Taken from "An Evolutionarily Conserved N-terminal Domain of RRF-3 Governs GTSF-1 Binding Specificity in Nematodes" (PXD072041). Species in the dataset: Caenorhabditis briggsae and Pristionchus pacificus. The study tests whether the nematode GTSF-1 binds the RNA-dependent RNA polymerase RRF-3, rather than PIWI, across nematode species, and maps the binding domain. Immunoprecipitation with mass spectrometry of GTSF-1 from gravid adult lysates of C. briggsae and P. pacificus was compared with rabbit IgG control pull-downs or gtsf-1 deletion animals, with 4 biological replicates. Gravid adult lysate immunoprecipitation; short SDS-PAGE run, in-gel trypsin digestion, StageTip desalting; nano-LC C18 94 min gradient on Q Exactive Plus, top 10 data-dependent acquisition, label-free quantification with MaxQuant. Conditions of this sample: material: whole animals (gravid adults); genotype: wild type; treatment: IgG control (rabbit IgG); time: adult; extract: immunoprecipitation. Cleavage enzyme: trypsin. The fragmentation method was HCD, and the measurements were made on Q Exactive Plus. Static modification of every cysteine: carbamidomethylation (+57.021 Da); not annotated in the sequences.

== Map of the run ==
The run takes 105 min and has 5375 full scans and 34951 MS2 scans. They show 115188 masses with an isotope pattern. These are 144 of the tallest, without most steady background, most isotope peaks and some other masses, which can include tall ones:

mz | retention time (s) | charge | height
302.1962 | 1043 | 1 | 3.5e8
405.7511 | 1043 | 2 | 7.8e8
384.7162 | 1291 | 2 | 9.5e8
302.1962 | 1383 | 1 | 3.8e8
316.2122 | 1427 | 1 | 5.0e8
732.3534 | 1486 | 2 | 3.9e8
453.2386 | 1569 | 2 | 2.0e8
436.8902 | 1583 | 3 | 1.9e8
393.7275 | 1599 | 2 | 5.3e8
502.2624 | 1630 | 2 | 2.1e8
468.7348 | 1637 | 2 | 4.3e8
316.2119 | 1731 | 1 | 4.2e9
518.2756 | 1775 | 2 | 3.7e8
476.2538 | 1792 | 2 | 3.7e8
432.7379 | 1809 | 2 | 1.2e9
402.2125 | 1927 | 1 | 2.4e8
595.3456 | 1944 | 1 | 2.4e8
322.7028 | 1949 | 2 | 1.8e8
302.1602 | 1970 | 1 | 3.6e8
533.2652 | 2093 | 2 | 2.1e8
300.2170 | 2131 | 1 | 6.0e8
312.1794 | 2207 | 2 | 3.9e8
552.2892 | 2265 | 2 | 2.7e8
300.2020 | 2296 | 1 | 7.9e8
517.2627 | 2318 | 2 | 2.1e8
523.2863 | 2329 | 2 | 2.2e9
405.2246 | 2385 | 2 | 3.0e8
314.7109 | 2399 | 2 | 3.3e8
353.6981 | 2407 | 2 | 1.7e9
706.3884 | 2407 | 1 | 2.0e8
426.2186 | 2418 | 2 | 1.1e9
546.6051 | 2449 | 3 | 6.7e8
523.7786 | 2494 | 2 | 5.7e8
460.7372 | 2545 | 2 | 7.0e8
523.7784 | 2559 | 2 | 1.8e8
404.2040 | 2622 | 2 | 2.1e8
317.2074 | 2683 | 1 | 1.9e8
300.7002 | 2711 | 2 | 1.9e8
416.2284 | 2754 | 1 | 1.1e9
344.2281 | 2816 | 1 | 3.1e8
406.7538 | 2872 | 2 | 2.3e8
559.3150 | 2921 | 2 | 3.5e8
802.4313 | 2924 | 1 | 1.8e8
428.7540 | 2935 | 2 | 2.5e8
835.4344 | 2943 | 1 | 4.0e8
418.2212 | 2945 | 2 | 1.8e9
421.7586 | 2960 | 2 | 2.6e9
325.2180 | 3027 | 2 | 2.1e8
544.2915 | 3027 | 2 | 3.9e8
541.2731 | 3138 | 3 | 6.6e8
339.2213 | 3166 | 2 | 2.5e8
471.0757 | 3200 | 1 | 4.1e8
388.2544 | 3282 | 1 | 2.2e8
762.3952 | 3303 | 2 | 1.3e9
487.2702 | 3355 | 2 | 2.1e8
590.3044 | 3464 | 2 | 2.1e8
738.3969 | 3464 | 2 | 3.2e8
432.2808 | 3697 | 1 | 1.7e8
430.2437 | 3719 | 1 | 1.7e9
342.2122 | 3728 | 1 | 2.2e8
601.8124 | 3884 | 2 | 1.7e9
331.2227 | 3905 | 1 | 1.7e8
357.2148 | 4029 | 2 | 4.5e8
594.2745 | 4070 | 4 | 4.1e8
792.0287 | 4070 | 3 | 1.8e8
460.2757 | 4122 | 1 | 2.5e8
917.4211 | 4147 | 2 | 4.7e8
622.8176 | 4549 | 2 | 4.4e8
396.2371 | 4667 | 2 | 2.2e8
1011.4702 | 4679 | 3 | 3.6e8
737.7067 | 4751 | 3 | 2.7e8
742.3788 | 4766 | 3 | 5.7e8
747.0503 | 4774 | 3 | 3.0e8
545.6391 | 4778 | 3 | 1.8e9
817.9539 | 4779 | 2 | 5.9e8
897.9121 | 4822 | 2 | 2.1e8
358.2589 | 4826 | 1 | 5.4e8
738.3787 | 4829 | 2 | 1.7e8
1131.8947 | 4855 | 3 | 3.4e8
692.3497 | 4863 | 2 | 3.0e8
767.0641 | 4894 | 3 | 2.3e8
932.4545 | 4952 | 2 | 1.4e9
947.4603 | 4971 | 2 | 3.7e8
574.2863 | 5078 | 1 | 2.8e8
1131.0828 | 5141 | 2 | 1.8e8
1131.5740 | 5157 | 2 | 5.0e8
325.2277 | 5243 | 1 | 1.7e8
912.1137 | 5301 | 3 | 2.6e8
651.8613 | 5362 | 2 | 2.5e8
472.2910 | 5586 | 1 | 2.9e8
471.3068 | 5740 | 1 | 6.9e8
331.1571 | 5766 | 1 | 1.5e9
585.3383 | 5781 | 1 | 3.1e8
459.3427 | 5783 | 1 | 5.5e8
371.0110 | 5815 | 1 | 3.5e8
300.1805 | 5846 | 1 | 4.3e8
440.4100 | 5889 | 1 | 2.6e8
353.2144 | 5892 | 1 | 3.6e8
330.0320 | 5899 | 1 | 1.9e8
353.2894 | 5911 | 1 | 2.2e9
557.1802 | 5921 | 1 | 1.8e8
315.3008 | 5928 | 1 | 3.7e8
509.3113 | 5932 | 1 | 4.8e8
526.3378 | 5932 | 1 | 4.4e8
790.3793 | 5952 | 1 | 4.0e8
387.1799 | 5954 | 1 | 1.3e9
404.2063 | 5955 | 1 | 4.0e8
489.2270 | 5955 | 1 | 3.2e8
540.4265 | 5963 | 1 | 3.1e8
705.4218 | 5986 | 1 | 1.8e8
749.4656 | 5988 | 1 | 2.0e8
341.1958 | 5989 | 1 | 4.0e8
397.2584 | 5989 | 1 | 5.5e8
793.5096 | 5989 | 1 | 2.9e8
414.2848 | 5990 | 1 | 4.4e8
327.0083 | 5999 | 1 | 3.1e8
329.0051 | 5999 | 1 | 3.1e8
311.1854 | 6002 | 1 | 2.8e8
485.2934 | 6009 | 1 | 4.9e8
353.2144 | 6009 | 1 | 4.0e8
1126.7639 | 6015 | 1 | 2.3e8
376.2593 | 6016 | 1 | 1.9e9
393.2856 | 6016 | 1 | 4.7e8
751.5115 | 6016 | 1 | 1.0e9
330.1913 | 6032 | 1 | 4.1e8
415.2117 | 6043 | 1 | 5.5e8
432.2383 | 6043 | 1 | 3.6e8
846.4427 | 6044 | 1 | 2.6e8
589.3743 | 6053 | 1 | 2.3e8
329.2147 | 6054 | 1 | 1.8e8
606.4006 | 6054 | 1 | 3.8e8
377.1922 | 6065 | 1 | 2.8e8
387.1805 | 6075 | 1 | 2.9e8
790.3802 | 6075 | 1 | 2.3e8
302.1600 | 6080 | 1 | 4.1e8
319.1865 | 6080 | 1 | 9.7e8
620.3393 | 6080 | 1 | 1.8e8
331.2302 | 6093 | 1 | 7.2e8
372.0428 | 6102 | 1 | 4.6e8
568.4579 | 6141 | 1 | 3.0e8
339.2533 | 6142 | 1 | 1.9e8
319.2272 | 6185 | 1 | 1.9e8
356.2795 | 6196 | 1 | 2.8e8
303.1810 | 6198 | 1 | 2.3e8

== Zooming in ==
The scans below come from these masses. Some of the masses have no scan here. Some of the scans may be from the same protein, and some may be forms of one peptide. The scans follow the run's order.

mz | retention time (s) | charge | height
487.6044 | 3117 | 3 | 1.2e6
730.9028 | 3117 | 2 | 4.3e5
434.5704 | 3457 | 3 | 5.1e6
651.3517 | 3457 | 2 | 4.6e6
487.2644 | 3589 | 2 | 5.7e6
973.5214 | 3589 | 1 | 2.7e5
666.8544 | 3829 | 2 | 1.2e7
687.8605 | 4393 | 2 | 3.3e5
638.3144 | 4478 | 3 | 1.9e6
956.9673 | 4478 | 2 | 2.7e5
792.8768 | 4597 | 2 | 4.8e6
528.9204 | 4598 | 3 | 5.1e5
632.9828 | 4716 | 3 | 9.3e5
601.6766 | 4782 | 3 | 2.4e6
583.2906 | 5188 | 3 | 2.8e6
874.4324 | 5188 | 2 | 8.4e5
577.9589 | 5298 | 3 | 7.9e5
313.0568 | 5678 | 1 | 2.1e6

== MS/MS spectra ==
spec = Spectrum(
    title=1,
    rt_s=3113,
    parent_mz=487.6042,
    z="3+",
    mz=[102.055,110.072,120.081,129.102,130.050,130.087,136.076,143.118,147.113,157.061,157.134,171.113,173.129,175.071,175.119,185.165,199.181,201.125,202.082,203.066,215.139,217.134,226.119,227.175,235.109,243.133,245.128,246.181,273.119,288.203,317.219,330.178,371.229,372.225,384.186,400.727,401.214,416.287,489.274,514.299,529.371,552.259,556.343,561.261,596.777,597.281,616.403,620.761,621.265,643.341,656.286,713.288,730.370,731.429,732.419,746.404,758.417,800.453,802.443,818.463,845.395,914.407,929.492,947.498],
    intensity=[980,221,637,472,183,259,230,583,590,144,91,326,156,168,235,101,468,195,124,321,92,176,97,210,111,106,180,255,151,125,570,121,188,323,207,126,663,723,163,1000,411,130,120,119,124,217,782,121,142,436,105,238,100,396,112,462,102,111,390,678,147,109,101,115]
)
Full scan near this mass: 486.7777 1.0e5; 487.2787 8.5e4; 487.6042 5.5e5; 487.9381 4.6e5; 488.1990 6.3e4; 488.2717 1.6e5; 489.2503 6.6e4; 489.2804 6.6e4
Assignment: KNSALESDSLVAVK
Certainty: 99%
Source protein: ATP synthase subunit b (WBGene00089743, A0A454Y653, Pristionchus pacificus)
Peak assignments:
- E immonium, 102.055
- y1-H2O, 129.102
- y1-NH3, 130.087
- int(VA-CO), 143.118
- y1, 147.113
- int(VA), 171.113
- int(SL-CO), 173.129
- int(SD-CO), 175.071
- int(SL), 201.125
- int(NS), 202.082
- int(SD), 203.066
- int(LE-CO), 215.139
- b2-NH3, 226.119
- int(LE), 243.133
- y2, 246.181
- int(NSA), 273.119
- y3, 317.219
- b3, 330.178
- int(SLVA), 371.229
- b4-NH3, 384.186
- y8-H2O^2, 400.727
- b4, 401.214
- y4, 416.287
- b5, 514.299
- y5, 529.371
- y6, 616.403
- b6, 643.341
- b7, 730.370
- y7, 731.429
- y8-H2O, 800.453
- y8, 818.463
- b8, 845.395
- y9-H2O, 929.492
- y9, 947.498

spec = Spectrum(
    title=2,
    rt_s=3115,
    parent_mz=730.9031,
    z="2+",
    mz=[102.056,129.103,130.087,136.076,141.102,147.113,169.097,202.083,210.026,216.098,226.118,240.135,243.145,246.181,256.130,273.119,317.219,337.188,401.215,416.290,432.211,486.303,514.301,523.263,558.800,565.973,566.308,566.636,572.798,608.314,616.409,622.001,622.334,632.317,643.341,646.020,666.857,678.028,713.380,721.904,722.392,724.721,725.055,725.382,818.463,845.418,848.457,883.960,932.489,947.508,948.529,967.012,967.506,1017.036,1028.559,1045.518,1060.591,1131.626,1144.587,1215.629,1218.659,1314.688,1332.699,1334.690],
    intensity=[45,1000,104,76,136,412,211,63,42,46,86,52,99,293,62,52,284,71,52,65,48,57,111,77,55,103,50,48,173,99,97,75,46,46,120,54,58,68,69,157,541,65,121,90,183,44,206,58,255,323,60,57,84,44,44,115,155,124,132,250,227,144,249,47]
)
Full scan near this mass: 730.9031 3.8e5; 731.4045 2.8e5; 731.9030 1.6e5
The same neutral mass as scan 1, in a different charge state and at about the same time. Recurring here: that scan's b6, y1, y2, y3, y4, y6, y8 and y9.
Assignment: KNSALESDSLVAVK
Certainty: 99%
Source protein: ATP synthase subunit b (WBGene00089743, A0A454Y653, Pristionchus pacificus)
Peak assignments:
- E immonium, 102.056
- y1-H2O, 129.103
- y1-NH3, 130.087
- y1, 147.113
- int(NS), 202.083
- b2-NH3, 226.118
- b2, 243.145
- y2, 246.181
- int(NSA), 273.119
- y3, 317.219
- b4, 401.215
- y4, 416.290
- a5, 486.303
- b5, 514.301
- b10^2, 523.263
- b11^2, 572.798
- b12^2, 608.314
- y6, 616.409
- b6, 643.341
- y13^2, 666.857
- parent-H2O^2, 721.904
- parent-NH3^2, 722.392
- y8, 818.463
- y9, 947.508
- b10, 1045.518
- y10, 1060.591
- y11, 1131.626
- b11, 1144.587
- b12, 1215.629
- y12, 1218.659
- b13, 1314.688
- y13, 1332.699

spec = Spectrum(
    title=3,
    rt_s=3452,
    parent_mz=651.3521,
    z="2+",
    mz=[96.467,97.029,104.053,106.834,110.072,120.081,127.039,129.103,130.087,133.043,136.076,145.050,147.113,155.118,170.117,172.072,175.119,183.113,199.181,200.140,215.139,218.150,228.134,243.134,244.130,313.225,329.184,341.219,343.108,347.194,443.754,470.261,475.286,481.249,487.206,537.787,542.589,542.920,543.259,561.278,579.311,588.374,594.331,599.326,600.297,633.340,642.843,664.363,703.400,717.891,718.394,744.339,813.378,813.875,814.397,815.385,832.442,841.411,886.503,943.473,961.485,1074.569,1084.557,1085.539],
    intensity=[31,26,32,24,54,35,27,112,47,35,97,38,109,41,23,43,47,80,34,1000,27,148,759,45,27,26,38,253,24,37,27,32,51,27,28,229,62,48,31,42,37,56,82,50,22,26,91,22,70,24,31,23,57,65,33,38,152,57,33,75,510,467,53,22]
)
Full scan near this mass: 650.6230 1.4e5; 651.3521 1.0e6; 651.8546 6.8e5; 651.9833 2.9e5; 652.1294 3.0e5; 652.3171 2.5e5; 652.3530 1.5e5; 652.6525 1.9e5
Assignment: NLIEEDLKEAK
Certainty: 99%
Source protein: ATP synthase subunit b (WBGene00089743, A0A454Y653, Pristionchus pacificus)
Peak assignments:
- y1-H2O, 129.103
- y1-NH3, 130.087
- y1, 147.113
- a2, 200.140
- int(IE-CO), 215.139
- y2, 218.150
- b2, 228.134
- int(IE), 243.134
- a3, 313.225
- y3-H2O, 329.184
- b3, 341.219
- y3, 347.194
- b4, 470.261
- y4, 475.286
- y8^2, 481.249
- int(IEED), 487.206
- y9^2, 537.787
- y5, 588.374
- y10^2, 594.331
- parent-NH3^2, 642.843
- y6, 703.400
- y7, 832.442
- y8-H2O, 943.473
- y8, 961.485
- y9, 1074.569
- b9, 1084.557

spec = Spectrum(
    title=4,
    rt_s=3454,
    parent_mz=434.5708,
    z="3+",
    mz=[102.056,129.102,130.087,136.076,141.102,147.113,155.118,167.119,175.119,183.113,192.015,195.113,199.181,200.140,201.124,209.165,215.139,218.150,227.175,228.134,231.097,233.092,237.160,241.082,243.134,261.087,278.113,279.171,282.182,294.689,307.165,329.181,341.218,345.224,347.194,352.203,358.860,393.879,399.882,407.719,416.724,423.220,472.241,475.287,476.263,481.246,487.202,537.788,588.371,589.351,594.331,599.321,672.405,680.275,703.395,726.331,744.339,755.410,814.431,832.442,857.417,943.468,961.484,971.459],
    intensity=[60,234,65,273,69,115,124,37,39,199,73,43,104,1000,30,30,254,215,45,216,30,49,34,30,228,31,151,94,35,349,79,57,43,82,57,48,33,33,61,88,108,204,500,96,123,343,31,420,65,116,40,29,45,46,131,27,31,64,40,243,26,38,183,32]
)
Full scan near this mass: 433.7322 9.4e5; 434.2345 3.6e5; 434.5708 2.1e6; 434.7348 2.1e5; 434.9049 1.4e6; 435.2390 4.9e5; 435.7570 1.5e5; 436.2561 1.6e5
Same neutral mass as scan 3, in a different charge state and at about the same time. Recurring here: that scan's y4, y5, y6, y7, y8, y8^2, y9^2 and y10^2.
Assignment: NLIEEDLKEAK
Certainty: 99%
Source protein: ATP synthase subunit b (WBGene00089743, A0A454Y653, Pristionchus pacificus)
Peak assignments:
- E immonium, 102.056
- y1-H2O, 129.102
- y1-NH3, 130.087
- y1, 147.113
- int(LI-CO), 199.181
- a2, 200.140
- y2-NH3, 201.124
- int(IE-CO), 215.139
- y2, 218.150
- int(LI), 227.175
- b2, 228.134
- int(IE), 243.134
- y5^2, 294.689
- y3-H2O, 329.181
- b3, 341.218
- y3, 347.194
- y6^2, 352.203
- y9^3, 358.860
- y7-H2O^2, 407.719
- y7^2, 416.724
- y8-H2O^2, 472.241
- y4, 475.287
- y8^2, 481.246
- int(IEED), 487.202
- y9^2, 537.788
- y5, 588.371
- y10^2, 594.331
- y6, 703.395
- y7-H2O, 814.431
- y7, 832.442
- y8-H2O, 943.468
- y8, 961.484

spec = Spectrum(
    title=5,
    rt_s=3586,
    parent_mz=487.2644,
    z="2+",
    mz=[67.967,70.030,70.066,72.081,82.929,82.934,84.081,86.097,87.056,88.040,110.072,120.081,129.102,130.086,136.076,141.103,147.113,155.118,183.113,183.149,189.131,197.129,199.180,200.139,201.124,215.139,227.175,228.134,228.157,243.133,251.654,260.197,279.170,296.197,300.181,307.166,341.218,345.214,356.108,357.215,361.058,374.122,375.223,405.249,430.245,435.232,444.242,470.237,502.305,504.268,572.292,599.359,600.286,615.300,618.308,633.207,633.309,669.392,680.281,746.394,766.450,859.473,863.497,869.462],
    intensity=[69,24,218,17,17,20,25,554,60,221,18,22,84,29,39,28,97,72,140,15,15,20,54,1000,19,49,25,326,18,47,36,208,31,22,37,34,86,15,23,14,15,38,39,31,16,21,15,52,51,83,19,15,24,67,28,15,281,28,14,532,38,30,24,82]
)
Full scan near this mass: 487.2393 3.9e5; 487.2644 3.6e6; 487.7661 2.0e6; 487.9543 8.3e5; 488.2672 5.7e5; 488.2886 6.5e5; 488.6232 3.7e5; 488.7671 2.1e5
Against scan 3, this peptide measures about 328.18 Da lighter. The peaks in common include scan 3's b2, b3 and y1. Moved by the same mass: that scan's y5 to 260.197 (y2 here), y6 to 375.223 (y3 here), y7 to 504.268 (y4 here), y8 to 633.309 (y5 here), y9 to 746.394 (y6 here).
Assignment: NLIEEDLK
Certainty: 99%
Source protein: ATP synthase subunit b (WBGene00089743, A0A454Y653, Pristionchus pacificus)
Peak assignments:
- K-NH3 immonium, 84.081
- L/I immonium, 86.097
- a1, 87.056
- D immonium, 88.040
- y1-H2O, 129.102
- y1-NH3, 130.086
- y1, 147.113
- int(LI-CO), 199.180
- a2, 200.139
- int(IE-CO), 215.139
- int(LI), 227.175
- b2, 228.134
- int(IE), 243.133
- y2, 260.197
- b3, 341.218
- int(EED-H2O), 356.108
- y3-H2O, 357.215
- int(EED), 374.122
- y3, 375.223
- y7^2, 430.245
- y4, 504.268
- y5-H2O, 615.300
- y5, 633.309
- y6, 746.394
- y7, 859.473
Likely also present: LPPPPPPPPVQPTK, 3+, precursor 487.95. Ions: y3 345.214, b4 405.249, b5 502.305, b6 599.359, y6 669.392, y7 766.450, y8 863.497

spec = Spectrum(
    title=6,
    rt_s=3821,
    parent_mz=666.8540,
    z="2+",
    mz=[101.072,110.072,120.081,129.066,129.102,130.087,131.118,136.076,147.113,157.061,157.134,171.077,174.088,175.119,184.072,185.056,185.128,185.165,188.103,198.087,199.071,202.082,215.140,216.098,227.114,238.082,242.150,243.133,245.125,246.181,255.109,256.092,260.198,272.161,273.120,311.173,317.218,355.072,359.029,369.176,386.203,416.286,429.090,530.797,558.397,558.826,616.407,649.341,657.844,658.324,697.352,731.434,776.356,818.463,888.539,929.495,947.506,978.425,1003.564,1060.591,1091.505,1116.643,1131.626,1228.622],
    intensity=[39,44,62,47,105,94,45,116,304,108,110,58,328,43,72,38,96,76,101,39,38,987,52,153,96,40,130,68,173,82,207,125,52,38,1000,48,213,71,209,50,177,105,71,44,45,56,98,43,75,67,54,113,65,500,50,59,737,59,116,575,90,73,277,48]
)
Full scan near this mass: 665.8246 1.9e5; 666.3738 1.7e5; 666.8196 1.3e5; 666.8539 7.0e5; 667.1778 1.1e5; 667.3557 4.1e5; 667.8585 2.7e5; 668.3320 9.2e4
Against scan 1, this peptide measures about 128.10 Da lighter. Shared peaks include scan 1's y1, y2, y3, y4, y6, y7, y8 and y9. Moved by the same mass: that scan's b3 to 202.082 (b2 here), b4 to 273.120 (b3 here), b5 to 386.203 (b4 here).
Assignment: NSALESDSLVAVK
Certainty: 99%
Source protein: ATP synthase subunit b (WBGene00089743, A0A454Y653, Pristionchus pacificus)
Peak assignments:
- y1-H2O, 129.102
- y1-NH3, 130.087
- y1, 147.113
- int(AL-CO), 157.134
- a2, 174.088
- b2-H2O, 184.072
- b2-NH3, 185.056
- int(AL), 185.128
- b2, 202.082
- int(LE-CO), 215.140
- int(LE), 243.133
- a3, 245.125
- y2, 246.181
- b3-H2O, 255.109
- b3-NH3, 256.092
- int(SAL), 272.161
- b3, 273.120
- y3, 317.218
- b4-NH3, 369.176
- b4, 386.203
- y4, 416.286
- y10^2, 530.797
- y6, 616.407
- parent-H2O^2, 657.844
- y7, 731.434
- y8, 818.463
- y9-H2O, 929.495
- y9, 947.506
- y10, 1060.591
- y11, 1131.626

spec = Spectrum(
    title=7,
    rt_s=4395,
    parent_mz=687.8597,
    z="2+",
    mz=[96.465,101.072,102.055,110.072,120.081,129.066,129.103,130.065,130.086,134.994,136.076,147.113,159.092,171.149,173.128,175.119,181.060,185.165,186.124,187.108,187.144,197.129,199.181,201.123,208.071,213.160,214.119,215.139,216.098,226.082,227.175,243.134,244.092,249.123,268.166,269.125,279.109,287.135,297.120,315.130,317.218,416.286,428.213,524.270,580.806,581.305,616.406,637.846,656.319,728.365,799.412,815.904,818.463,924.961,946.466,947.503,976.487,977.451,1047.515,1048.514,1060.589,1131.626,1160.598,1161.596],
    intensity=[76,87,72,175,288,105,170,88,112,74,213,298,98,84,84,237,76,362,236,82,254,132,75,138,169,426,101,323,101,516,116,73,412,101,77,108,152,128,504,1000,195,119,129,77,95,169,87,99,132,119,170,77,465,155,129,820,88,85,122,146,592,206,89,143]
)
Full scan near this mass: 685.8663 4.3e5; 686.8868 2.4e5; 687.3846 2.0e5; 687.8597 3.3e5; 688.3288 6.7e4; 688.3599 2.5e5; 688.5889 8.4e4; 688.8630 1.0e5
Relative to scan 6, this peptide measures about 42.01 Da heavier. The peaks in common include that scan's y1, y3, y4, y6, y8, y9, y10 and y11. Shifted by that mass: that scan's b2 to 244.092, b3 to 315.130, b4 to 428.213.
Assignment: (ac)-NSALESDSLVAVK
Certainty: 85%
Source protein: ATP synthase subunit b (WBGene00089743, A0A454Y653, Pristionchus pacificus)
Peak assignments:
- E immonium, 102.055
- a1, 129.066
- y1-H2O, 129.103
- y1-NH3, 130.086
- y1, 147.113
- int(SL-CO), 173.128
- int(LV-CO), 185.165
- int(SL), 201.123
- int(LV), 213.160
- int(LE-CO), 215.139
- a2, 216.098
- b2-H2O, 226.082
- int(LE), 243.134
- b2, 244.092
- a3, 287.135
- b3-H2O, 297.120
- b3, 315.130
- y3, 317.218
- y4, 416.286
- b4, 428.213
- y6, 616.406
- y8, 818.463
- y9, 947.503
- y10, 1060.589
- y11, 1131.626

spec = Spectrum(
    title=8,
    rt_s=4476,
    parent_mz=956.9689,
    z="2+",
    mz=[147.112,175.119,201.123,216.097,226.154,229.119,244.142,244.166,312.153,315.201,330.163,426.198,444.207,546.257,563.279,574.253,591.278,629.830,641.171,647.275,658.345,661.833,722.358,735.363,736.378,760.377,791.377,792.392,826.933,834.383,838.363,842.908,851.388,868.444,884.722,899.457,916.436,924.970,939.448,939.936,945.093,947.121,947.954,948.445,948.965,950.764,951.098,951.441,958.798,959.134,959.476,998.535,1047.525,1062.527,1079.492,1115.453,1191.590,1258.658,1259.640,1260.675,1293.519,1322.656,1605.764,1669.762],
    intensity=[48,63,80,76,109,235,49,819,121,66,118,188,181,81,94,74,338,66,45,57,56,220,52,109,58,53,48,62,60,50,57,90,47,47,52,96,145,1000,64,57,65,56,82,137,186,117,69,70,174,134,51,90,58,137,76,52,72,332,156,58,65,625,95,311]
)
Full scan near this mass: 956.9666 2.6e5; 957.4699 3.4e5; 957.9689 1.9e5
Assignment: DLTNFPYPSRPM(ox)YAPK
Certainty: 99%
Source protein: ATP synthase subunit b (WBGene00089743, A0A454Y653, Pristionchus pacificus)
Peak assignments:
- y1, 147.112
- a2, 201.123
- int(TN), 216.097
- y2-H2O, 226.154
- b2, 229.119
- int(SR), 244.142
- y2, 244.166
- b3-H2O, 312.153
- y3, 315.201
- b3, 330.163
- b4-H2O, 426.198
- b4, 444.207
- a5, 563.279
- b5-NH3, 574.253
- b5, 591.278
- y11-CH4SO^2, 629.830
- y11^2, 661.833
- y6, 722.358
- y12^2, 735.363
- y13^2, 792.392
- y14^2, 842.908
- b7, 851.388
- y15^2, 899.457
- parent-CH4SO^2, 924.970
- parent-H2O^2, 947.954
- b8, 948.445
- y9-CH4SO, 998.535
- y9, 1062.527
- b10, 1191.590
- y11-CH4SO, 1258.658
- y11, 1322.656
- b14-CH4SO, 1605.764
- b14, 1669.762

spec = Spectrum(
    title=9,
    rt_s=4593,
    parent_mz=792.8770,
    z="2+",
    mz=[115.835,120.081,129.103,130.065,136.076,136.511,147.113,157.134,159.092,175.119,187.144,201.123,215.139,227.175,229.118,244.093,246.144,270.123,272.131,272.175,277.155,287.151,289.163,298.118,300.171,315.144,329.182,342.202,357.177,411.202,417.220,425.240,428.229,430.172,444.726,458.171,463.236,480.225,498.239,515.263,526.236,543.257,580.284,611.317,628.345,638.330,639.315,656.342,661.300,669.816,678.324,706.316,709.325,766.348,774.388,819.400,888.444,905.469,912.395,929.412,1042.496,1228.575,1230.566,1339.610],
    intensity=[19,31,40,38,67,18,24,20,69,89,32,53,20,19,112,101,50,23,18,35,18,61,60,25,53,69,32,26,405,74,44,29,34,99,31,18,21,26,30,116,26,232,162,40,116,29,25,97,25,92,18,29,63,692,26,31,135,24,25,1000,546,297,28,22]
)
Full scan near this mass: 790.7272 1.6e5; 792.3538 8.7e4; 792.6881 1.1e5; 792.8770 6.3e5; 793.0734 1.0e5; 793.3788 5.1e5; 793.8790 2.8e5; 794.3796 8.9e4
Assignment: LDQWLYGEYQNR
Certainty: 99%
Source protein: ATP synthase subunit b (WBGene00089743, A0A454Y653, Pristionchus pacificus)
Peak assignments:
- Y immonium, 136.076
- W immonium, 159.092
- y1, 175.119
- a2, 201.123
- b2, 229.118
- int(DQ), 244.093
- int(WL-CO), 272.175
- int(LY), 277.155
- int(QW-CO), 287.151
- y2, 289.163
- int(WL), 300.171
- int(QW), 315.144
- a3, 329.182
- b3, 357.177
- y3, 417.220
- int(QWL), 428.229
- int(DQW), 430.172
- int(WLY), 463.236
- a4, 515.263
- b4, 543.257
- y4, 580.284
- a5, 628.345
- b5-H2O, 638.330
- b5-NH3, 639.315
- b5, 656.342
- y10-H2O^2, 669.816
- y5, 709.325
- y6, 766.348
- b6, 819.400
- y7, 929.412
- y8, 1042.496
- y9, 1228.575
- y10-NH3, 1339.610

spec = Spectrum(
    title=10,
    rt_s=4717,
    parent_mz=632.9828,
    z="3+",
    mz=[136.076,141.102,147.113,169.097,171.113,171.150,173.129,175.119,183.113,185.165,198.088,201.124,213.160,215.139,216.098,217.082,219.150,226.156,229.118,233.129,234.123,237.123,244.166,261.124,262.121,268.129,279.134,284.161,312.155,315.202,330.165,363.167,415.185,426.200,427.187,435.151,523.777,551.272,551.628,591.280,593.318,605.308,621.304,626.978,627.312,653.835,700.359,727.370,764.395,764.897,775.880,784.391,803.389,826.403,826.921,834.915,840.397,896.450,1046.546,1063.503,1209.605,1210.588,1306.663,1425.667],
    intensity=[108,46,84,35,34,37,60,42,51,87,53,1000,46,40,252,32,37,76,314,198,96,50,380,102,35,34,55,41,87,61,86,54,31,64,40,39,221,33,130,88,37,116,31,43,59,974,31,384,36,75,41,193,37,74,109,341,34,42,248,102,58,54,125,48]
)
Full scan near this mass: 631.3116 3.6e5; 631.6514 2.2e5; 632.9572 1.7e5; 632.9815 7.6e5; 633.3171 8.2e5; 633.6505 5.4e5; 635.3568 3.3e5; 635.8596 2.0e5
Compared with scan 8, the neutral mass is about 16.00 Da lighter. Recurring here: that scan's b2, b3, b5, y1, y2 and y3. Shifted by that mass, divided by the ion's charge: that scan's y9 to 1046.546, y11 to 1306.663, y11^2 to 653.835, y12^2 to 727.370, y13^2 to 784.391.
Assignment: DLTNFPYPSRPMYAPK
Certainty: 99%
Source protein: ATP synthase subunit b (WBGene00089743, A0A454Y653, Pristionchus pacificus)
Peak assignments:
- Y immonium, 136.076
- int(AP-CO), 141.102
- y1, 147.113
- int(AP), 169.097
- int(TN-H2O), 198.088
- a2, 201.124
- int(LT), 215.139
- int(TN), 216.098
- y2-H2O, 226.156
- b2, 229.118
- int(PY-CO), 233.129
- int(NF-CO), 234.123
- y2, 244.166
- int(PY), 261.124
- int(NF), 262.121
- b3-H2O, 312.155
- y3, 315.202
- b3, 330.165
- int(TNF), 363.167
- b4-H2O, 426.200
- b4-NH3, 427.187
- y9^2, 523.777
- b5, 591.280
- y10^2, 605.308
- parent-H2O^3, 626.978
- parent-NH3^3, 627.312
- y11^2, 653.835
- y12^2, 727.370
- y13-NH3^2, 775.880
- y13^2, 784.391
- y14-NH3^2, 826.403
- y14^2, 834.915
- y9, 1046.546
- y10, 1209.605
- y11, 1306.663

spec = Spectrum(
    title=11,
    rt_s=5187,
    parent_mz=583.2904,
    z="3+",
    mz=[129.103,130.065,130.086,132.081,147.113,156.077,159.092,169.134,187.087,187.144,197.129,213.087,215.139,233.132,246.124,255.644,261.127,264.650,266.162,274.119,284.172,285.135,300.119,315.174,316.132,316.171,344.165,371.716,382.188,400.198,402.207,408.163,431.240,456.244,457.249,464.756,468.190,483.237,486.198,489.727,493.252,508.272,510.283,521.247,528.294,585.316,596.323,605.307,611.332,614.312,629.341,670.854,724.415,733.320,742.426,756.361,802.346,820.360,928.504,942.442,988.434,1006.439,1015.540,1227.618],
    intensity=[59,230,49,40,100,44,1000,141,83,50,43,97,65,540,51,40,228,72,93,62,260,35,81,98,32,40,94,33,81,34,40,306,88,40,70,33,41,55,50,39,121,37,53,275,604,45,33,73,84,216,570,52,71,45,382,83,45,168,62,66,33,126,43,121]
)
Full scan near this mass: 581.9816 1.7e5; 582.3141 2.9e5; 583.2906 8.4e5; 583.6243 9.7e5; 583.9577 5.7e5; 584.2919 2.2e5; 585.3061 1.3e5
Assignment: M(ox)LM(ox)IPDSWLTPFHK
Certainty: 99%
Source protein: ATP synthase subunit b (WBGene00089743, A0A454Y653, Pristionchus pacificus)
Peak assignments:
- y1-H2O, 129.103
- y1-NH3, 130.086
- y1, 147.113
- W immonium, 159.092
- int(LT-CO), 187.144
- b2-CH4SO, 197.129
- int(PD), 213.087
- int(LT), 215.139
- a2, 233.132
- int(SW-CO), 246.124
- b2, 261.127
- y4^2, 264.650
- y2-H2O, 266.162
- int(SW), 274.119
- y2, 284.172
- int(FH), 285.135
- int(PDS), 300.119
- y5^2, 315.174
- b3-CH4SO, 344.165
- y6^2, 371.716
- int(PFH), 382.188
- b3, 408.163
- y3, 431.240
- y7-NH3^2, 456.244
- b4-CH4SO, 457.249
- y7^2, 464.756
- int(TPFH), 483.237
- int(PDSW), 486.198
- a4, 493.252
- y8^2, 508.272
- y4-H2O, 510.283
- b4, 521.247
- y4, 528.294
- y10-H2O^2, 605.307
- y5-H2O, 611.332
- y10^2, 614.312
- y5, 629.341
- y11^2, 670.854
- y6-H2O, 724.415
- b6, 733.320
- y6, 742.426
- b7-CH4SO, 756.361
- b7-H2O, 802.346
- b7, 820.360
- y7, 928.504
- b8-CH4SO, 942.442
- b8-H2O, 988.434
- b8, 1006.439
- y8, 1015.540
- y10, 1227.618

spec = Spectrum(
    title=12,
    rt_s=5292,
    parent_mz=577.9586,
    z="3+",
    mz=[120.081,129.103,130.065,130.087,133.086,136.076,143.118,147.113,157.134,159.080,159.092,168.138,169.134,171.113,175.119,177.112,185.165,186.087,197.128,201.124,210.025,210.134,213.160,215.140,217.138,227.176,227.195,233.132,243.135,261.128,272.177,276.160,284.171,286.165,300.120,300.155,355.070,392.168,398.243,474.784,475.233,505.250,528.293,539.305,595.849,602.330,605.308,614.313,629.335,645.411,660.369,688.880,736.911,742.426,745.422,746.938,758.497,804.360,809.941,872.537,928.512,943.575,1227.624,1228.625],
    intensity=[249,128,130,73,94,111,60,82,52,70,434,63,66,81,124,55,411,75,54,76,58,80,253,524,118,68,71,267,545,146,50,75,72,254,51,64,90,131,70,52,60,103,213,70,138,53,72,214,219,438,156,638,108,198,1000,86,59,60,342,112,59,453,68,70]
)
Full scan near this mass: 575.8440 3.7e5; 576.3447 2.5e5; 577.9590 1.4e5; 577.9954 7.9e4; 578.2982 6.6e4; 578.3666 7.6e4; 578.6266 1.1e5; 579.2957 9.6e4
Relative to scan 11, the neutral mass is about 16.00 Da lighter. Recurring here: that scan's y1, y2, y4, y5, y6, y7, y10 and y10^2. Shifted by that mass: scan 11's b3 to 392.168, b4 to 505.250, b7 to 804.360.
Assignment: M(ox)LMIPDSWLTPFHK
Certainty: 95%
Source protein: ATP synthase subunit b (WBGene00089743, A0A454Y653, Pristionchus pacificus)
Peak assignments:
- F immonium, 120.081
- y1-H2O, 129.103
- y1-NH3, 130.087
- y1, 147.113
- W immonium, 159.092
- b2-CH4SO, 197.128
- a2, 233.132
- b2, 261.128
- y2, 284.171
- int(PDS), 300.120
- b3, 392.168
- b4, 505.250
- y4, 528.293
- y10-H2O^2, 605.308
- y10^2, 614.313
- y5, 629.335
- y6, 742.426
- b7, 804.360
- y7, 928.512
- y10, 1227.624
- y10 isotope, 1228.625

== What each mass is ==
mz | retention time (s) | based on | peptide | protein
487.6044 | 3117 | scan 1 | KNSALESDSLVAVK | ATP synthase subunit b (A0A454Y653)
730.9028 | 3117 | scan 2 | KNSALESDSLVAVK | ATP synthase subunit b (A0A454Y653)
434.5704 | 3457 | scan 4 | NLIEEDLKEAK | ATP synthase subunit b (A0A454Y653)
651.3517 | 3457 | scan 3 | NLIEEDLKEAK | ATP synthase subunit b (A0A454Y653)
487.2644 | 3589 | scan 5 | NLIEEDLK | ATP synthase subunit b (A0A454Y653)
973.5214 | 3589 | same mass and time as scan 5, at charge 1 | NLIEEDLK | ATP synthase subunit b (A0A454Y653)
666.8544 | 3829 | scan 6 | NSALESDSLVAVK | ATP synthase subunit b (A0A454Y653)
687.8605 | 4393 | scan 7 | (ac)-NSALESDSLVAVK | ATP synthase subunit b (A0A454Y653)
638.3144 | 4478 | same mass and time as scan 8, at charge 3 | DLTNFPYPSRPM(ox)YAPK | ATP synthase subunit b (A0A454Y653)
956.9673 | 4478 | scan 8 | DLTNFPYPSRPM(ox)YAPK | ATP synthase subunit b (A0A454Y653)
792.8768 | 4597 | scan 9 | LDQWLYGEYQNR | ATP synthase subunit b (A0A454Y653)
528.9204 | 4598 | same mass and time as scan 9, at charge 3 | LDQWLYGEYQNR | ATP synthase subunit b (A0A454Y653)
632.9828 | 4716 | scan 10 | DLTNFPYPSRPMYAPK | ATP synthase subunit b (A0A454Y653)
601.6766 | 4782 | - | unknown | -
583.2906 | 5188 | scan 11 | M(ox)LM(ox)IPDSWLTPFHK | ATP synthase subunit b (A0A454Y653)
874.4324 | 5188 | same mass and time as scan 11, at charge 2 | M(ox)LM(ox)IPDSWLTPFHK | ATP synthase subunit b (A0A454Y653)
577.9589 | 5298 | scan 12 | M(ox)LMIPDSWLTPFHK | ATP synthase subunit b (A0A454Y653)
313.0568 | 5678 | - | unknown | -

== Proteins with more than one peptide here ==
- Scans 1, 2, 3, 4, 5, 6, 7, 8, 9, 10, 11 and 12: 7 peptides of ATP synthase subunit b (WBGene00089743, A0A454Y653, Pristionchus pacificus). These scans cover residues 97-112, 115-128, 179-190, 196-206 and 210-223 of its 312 residues.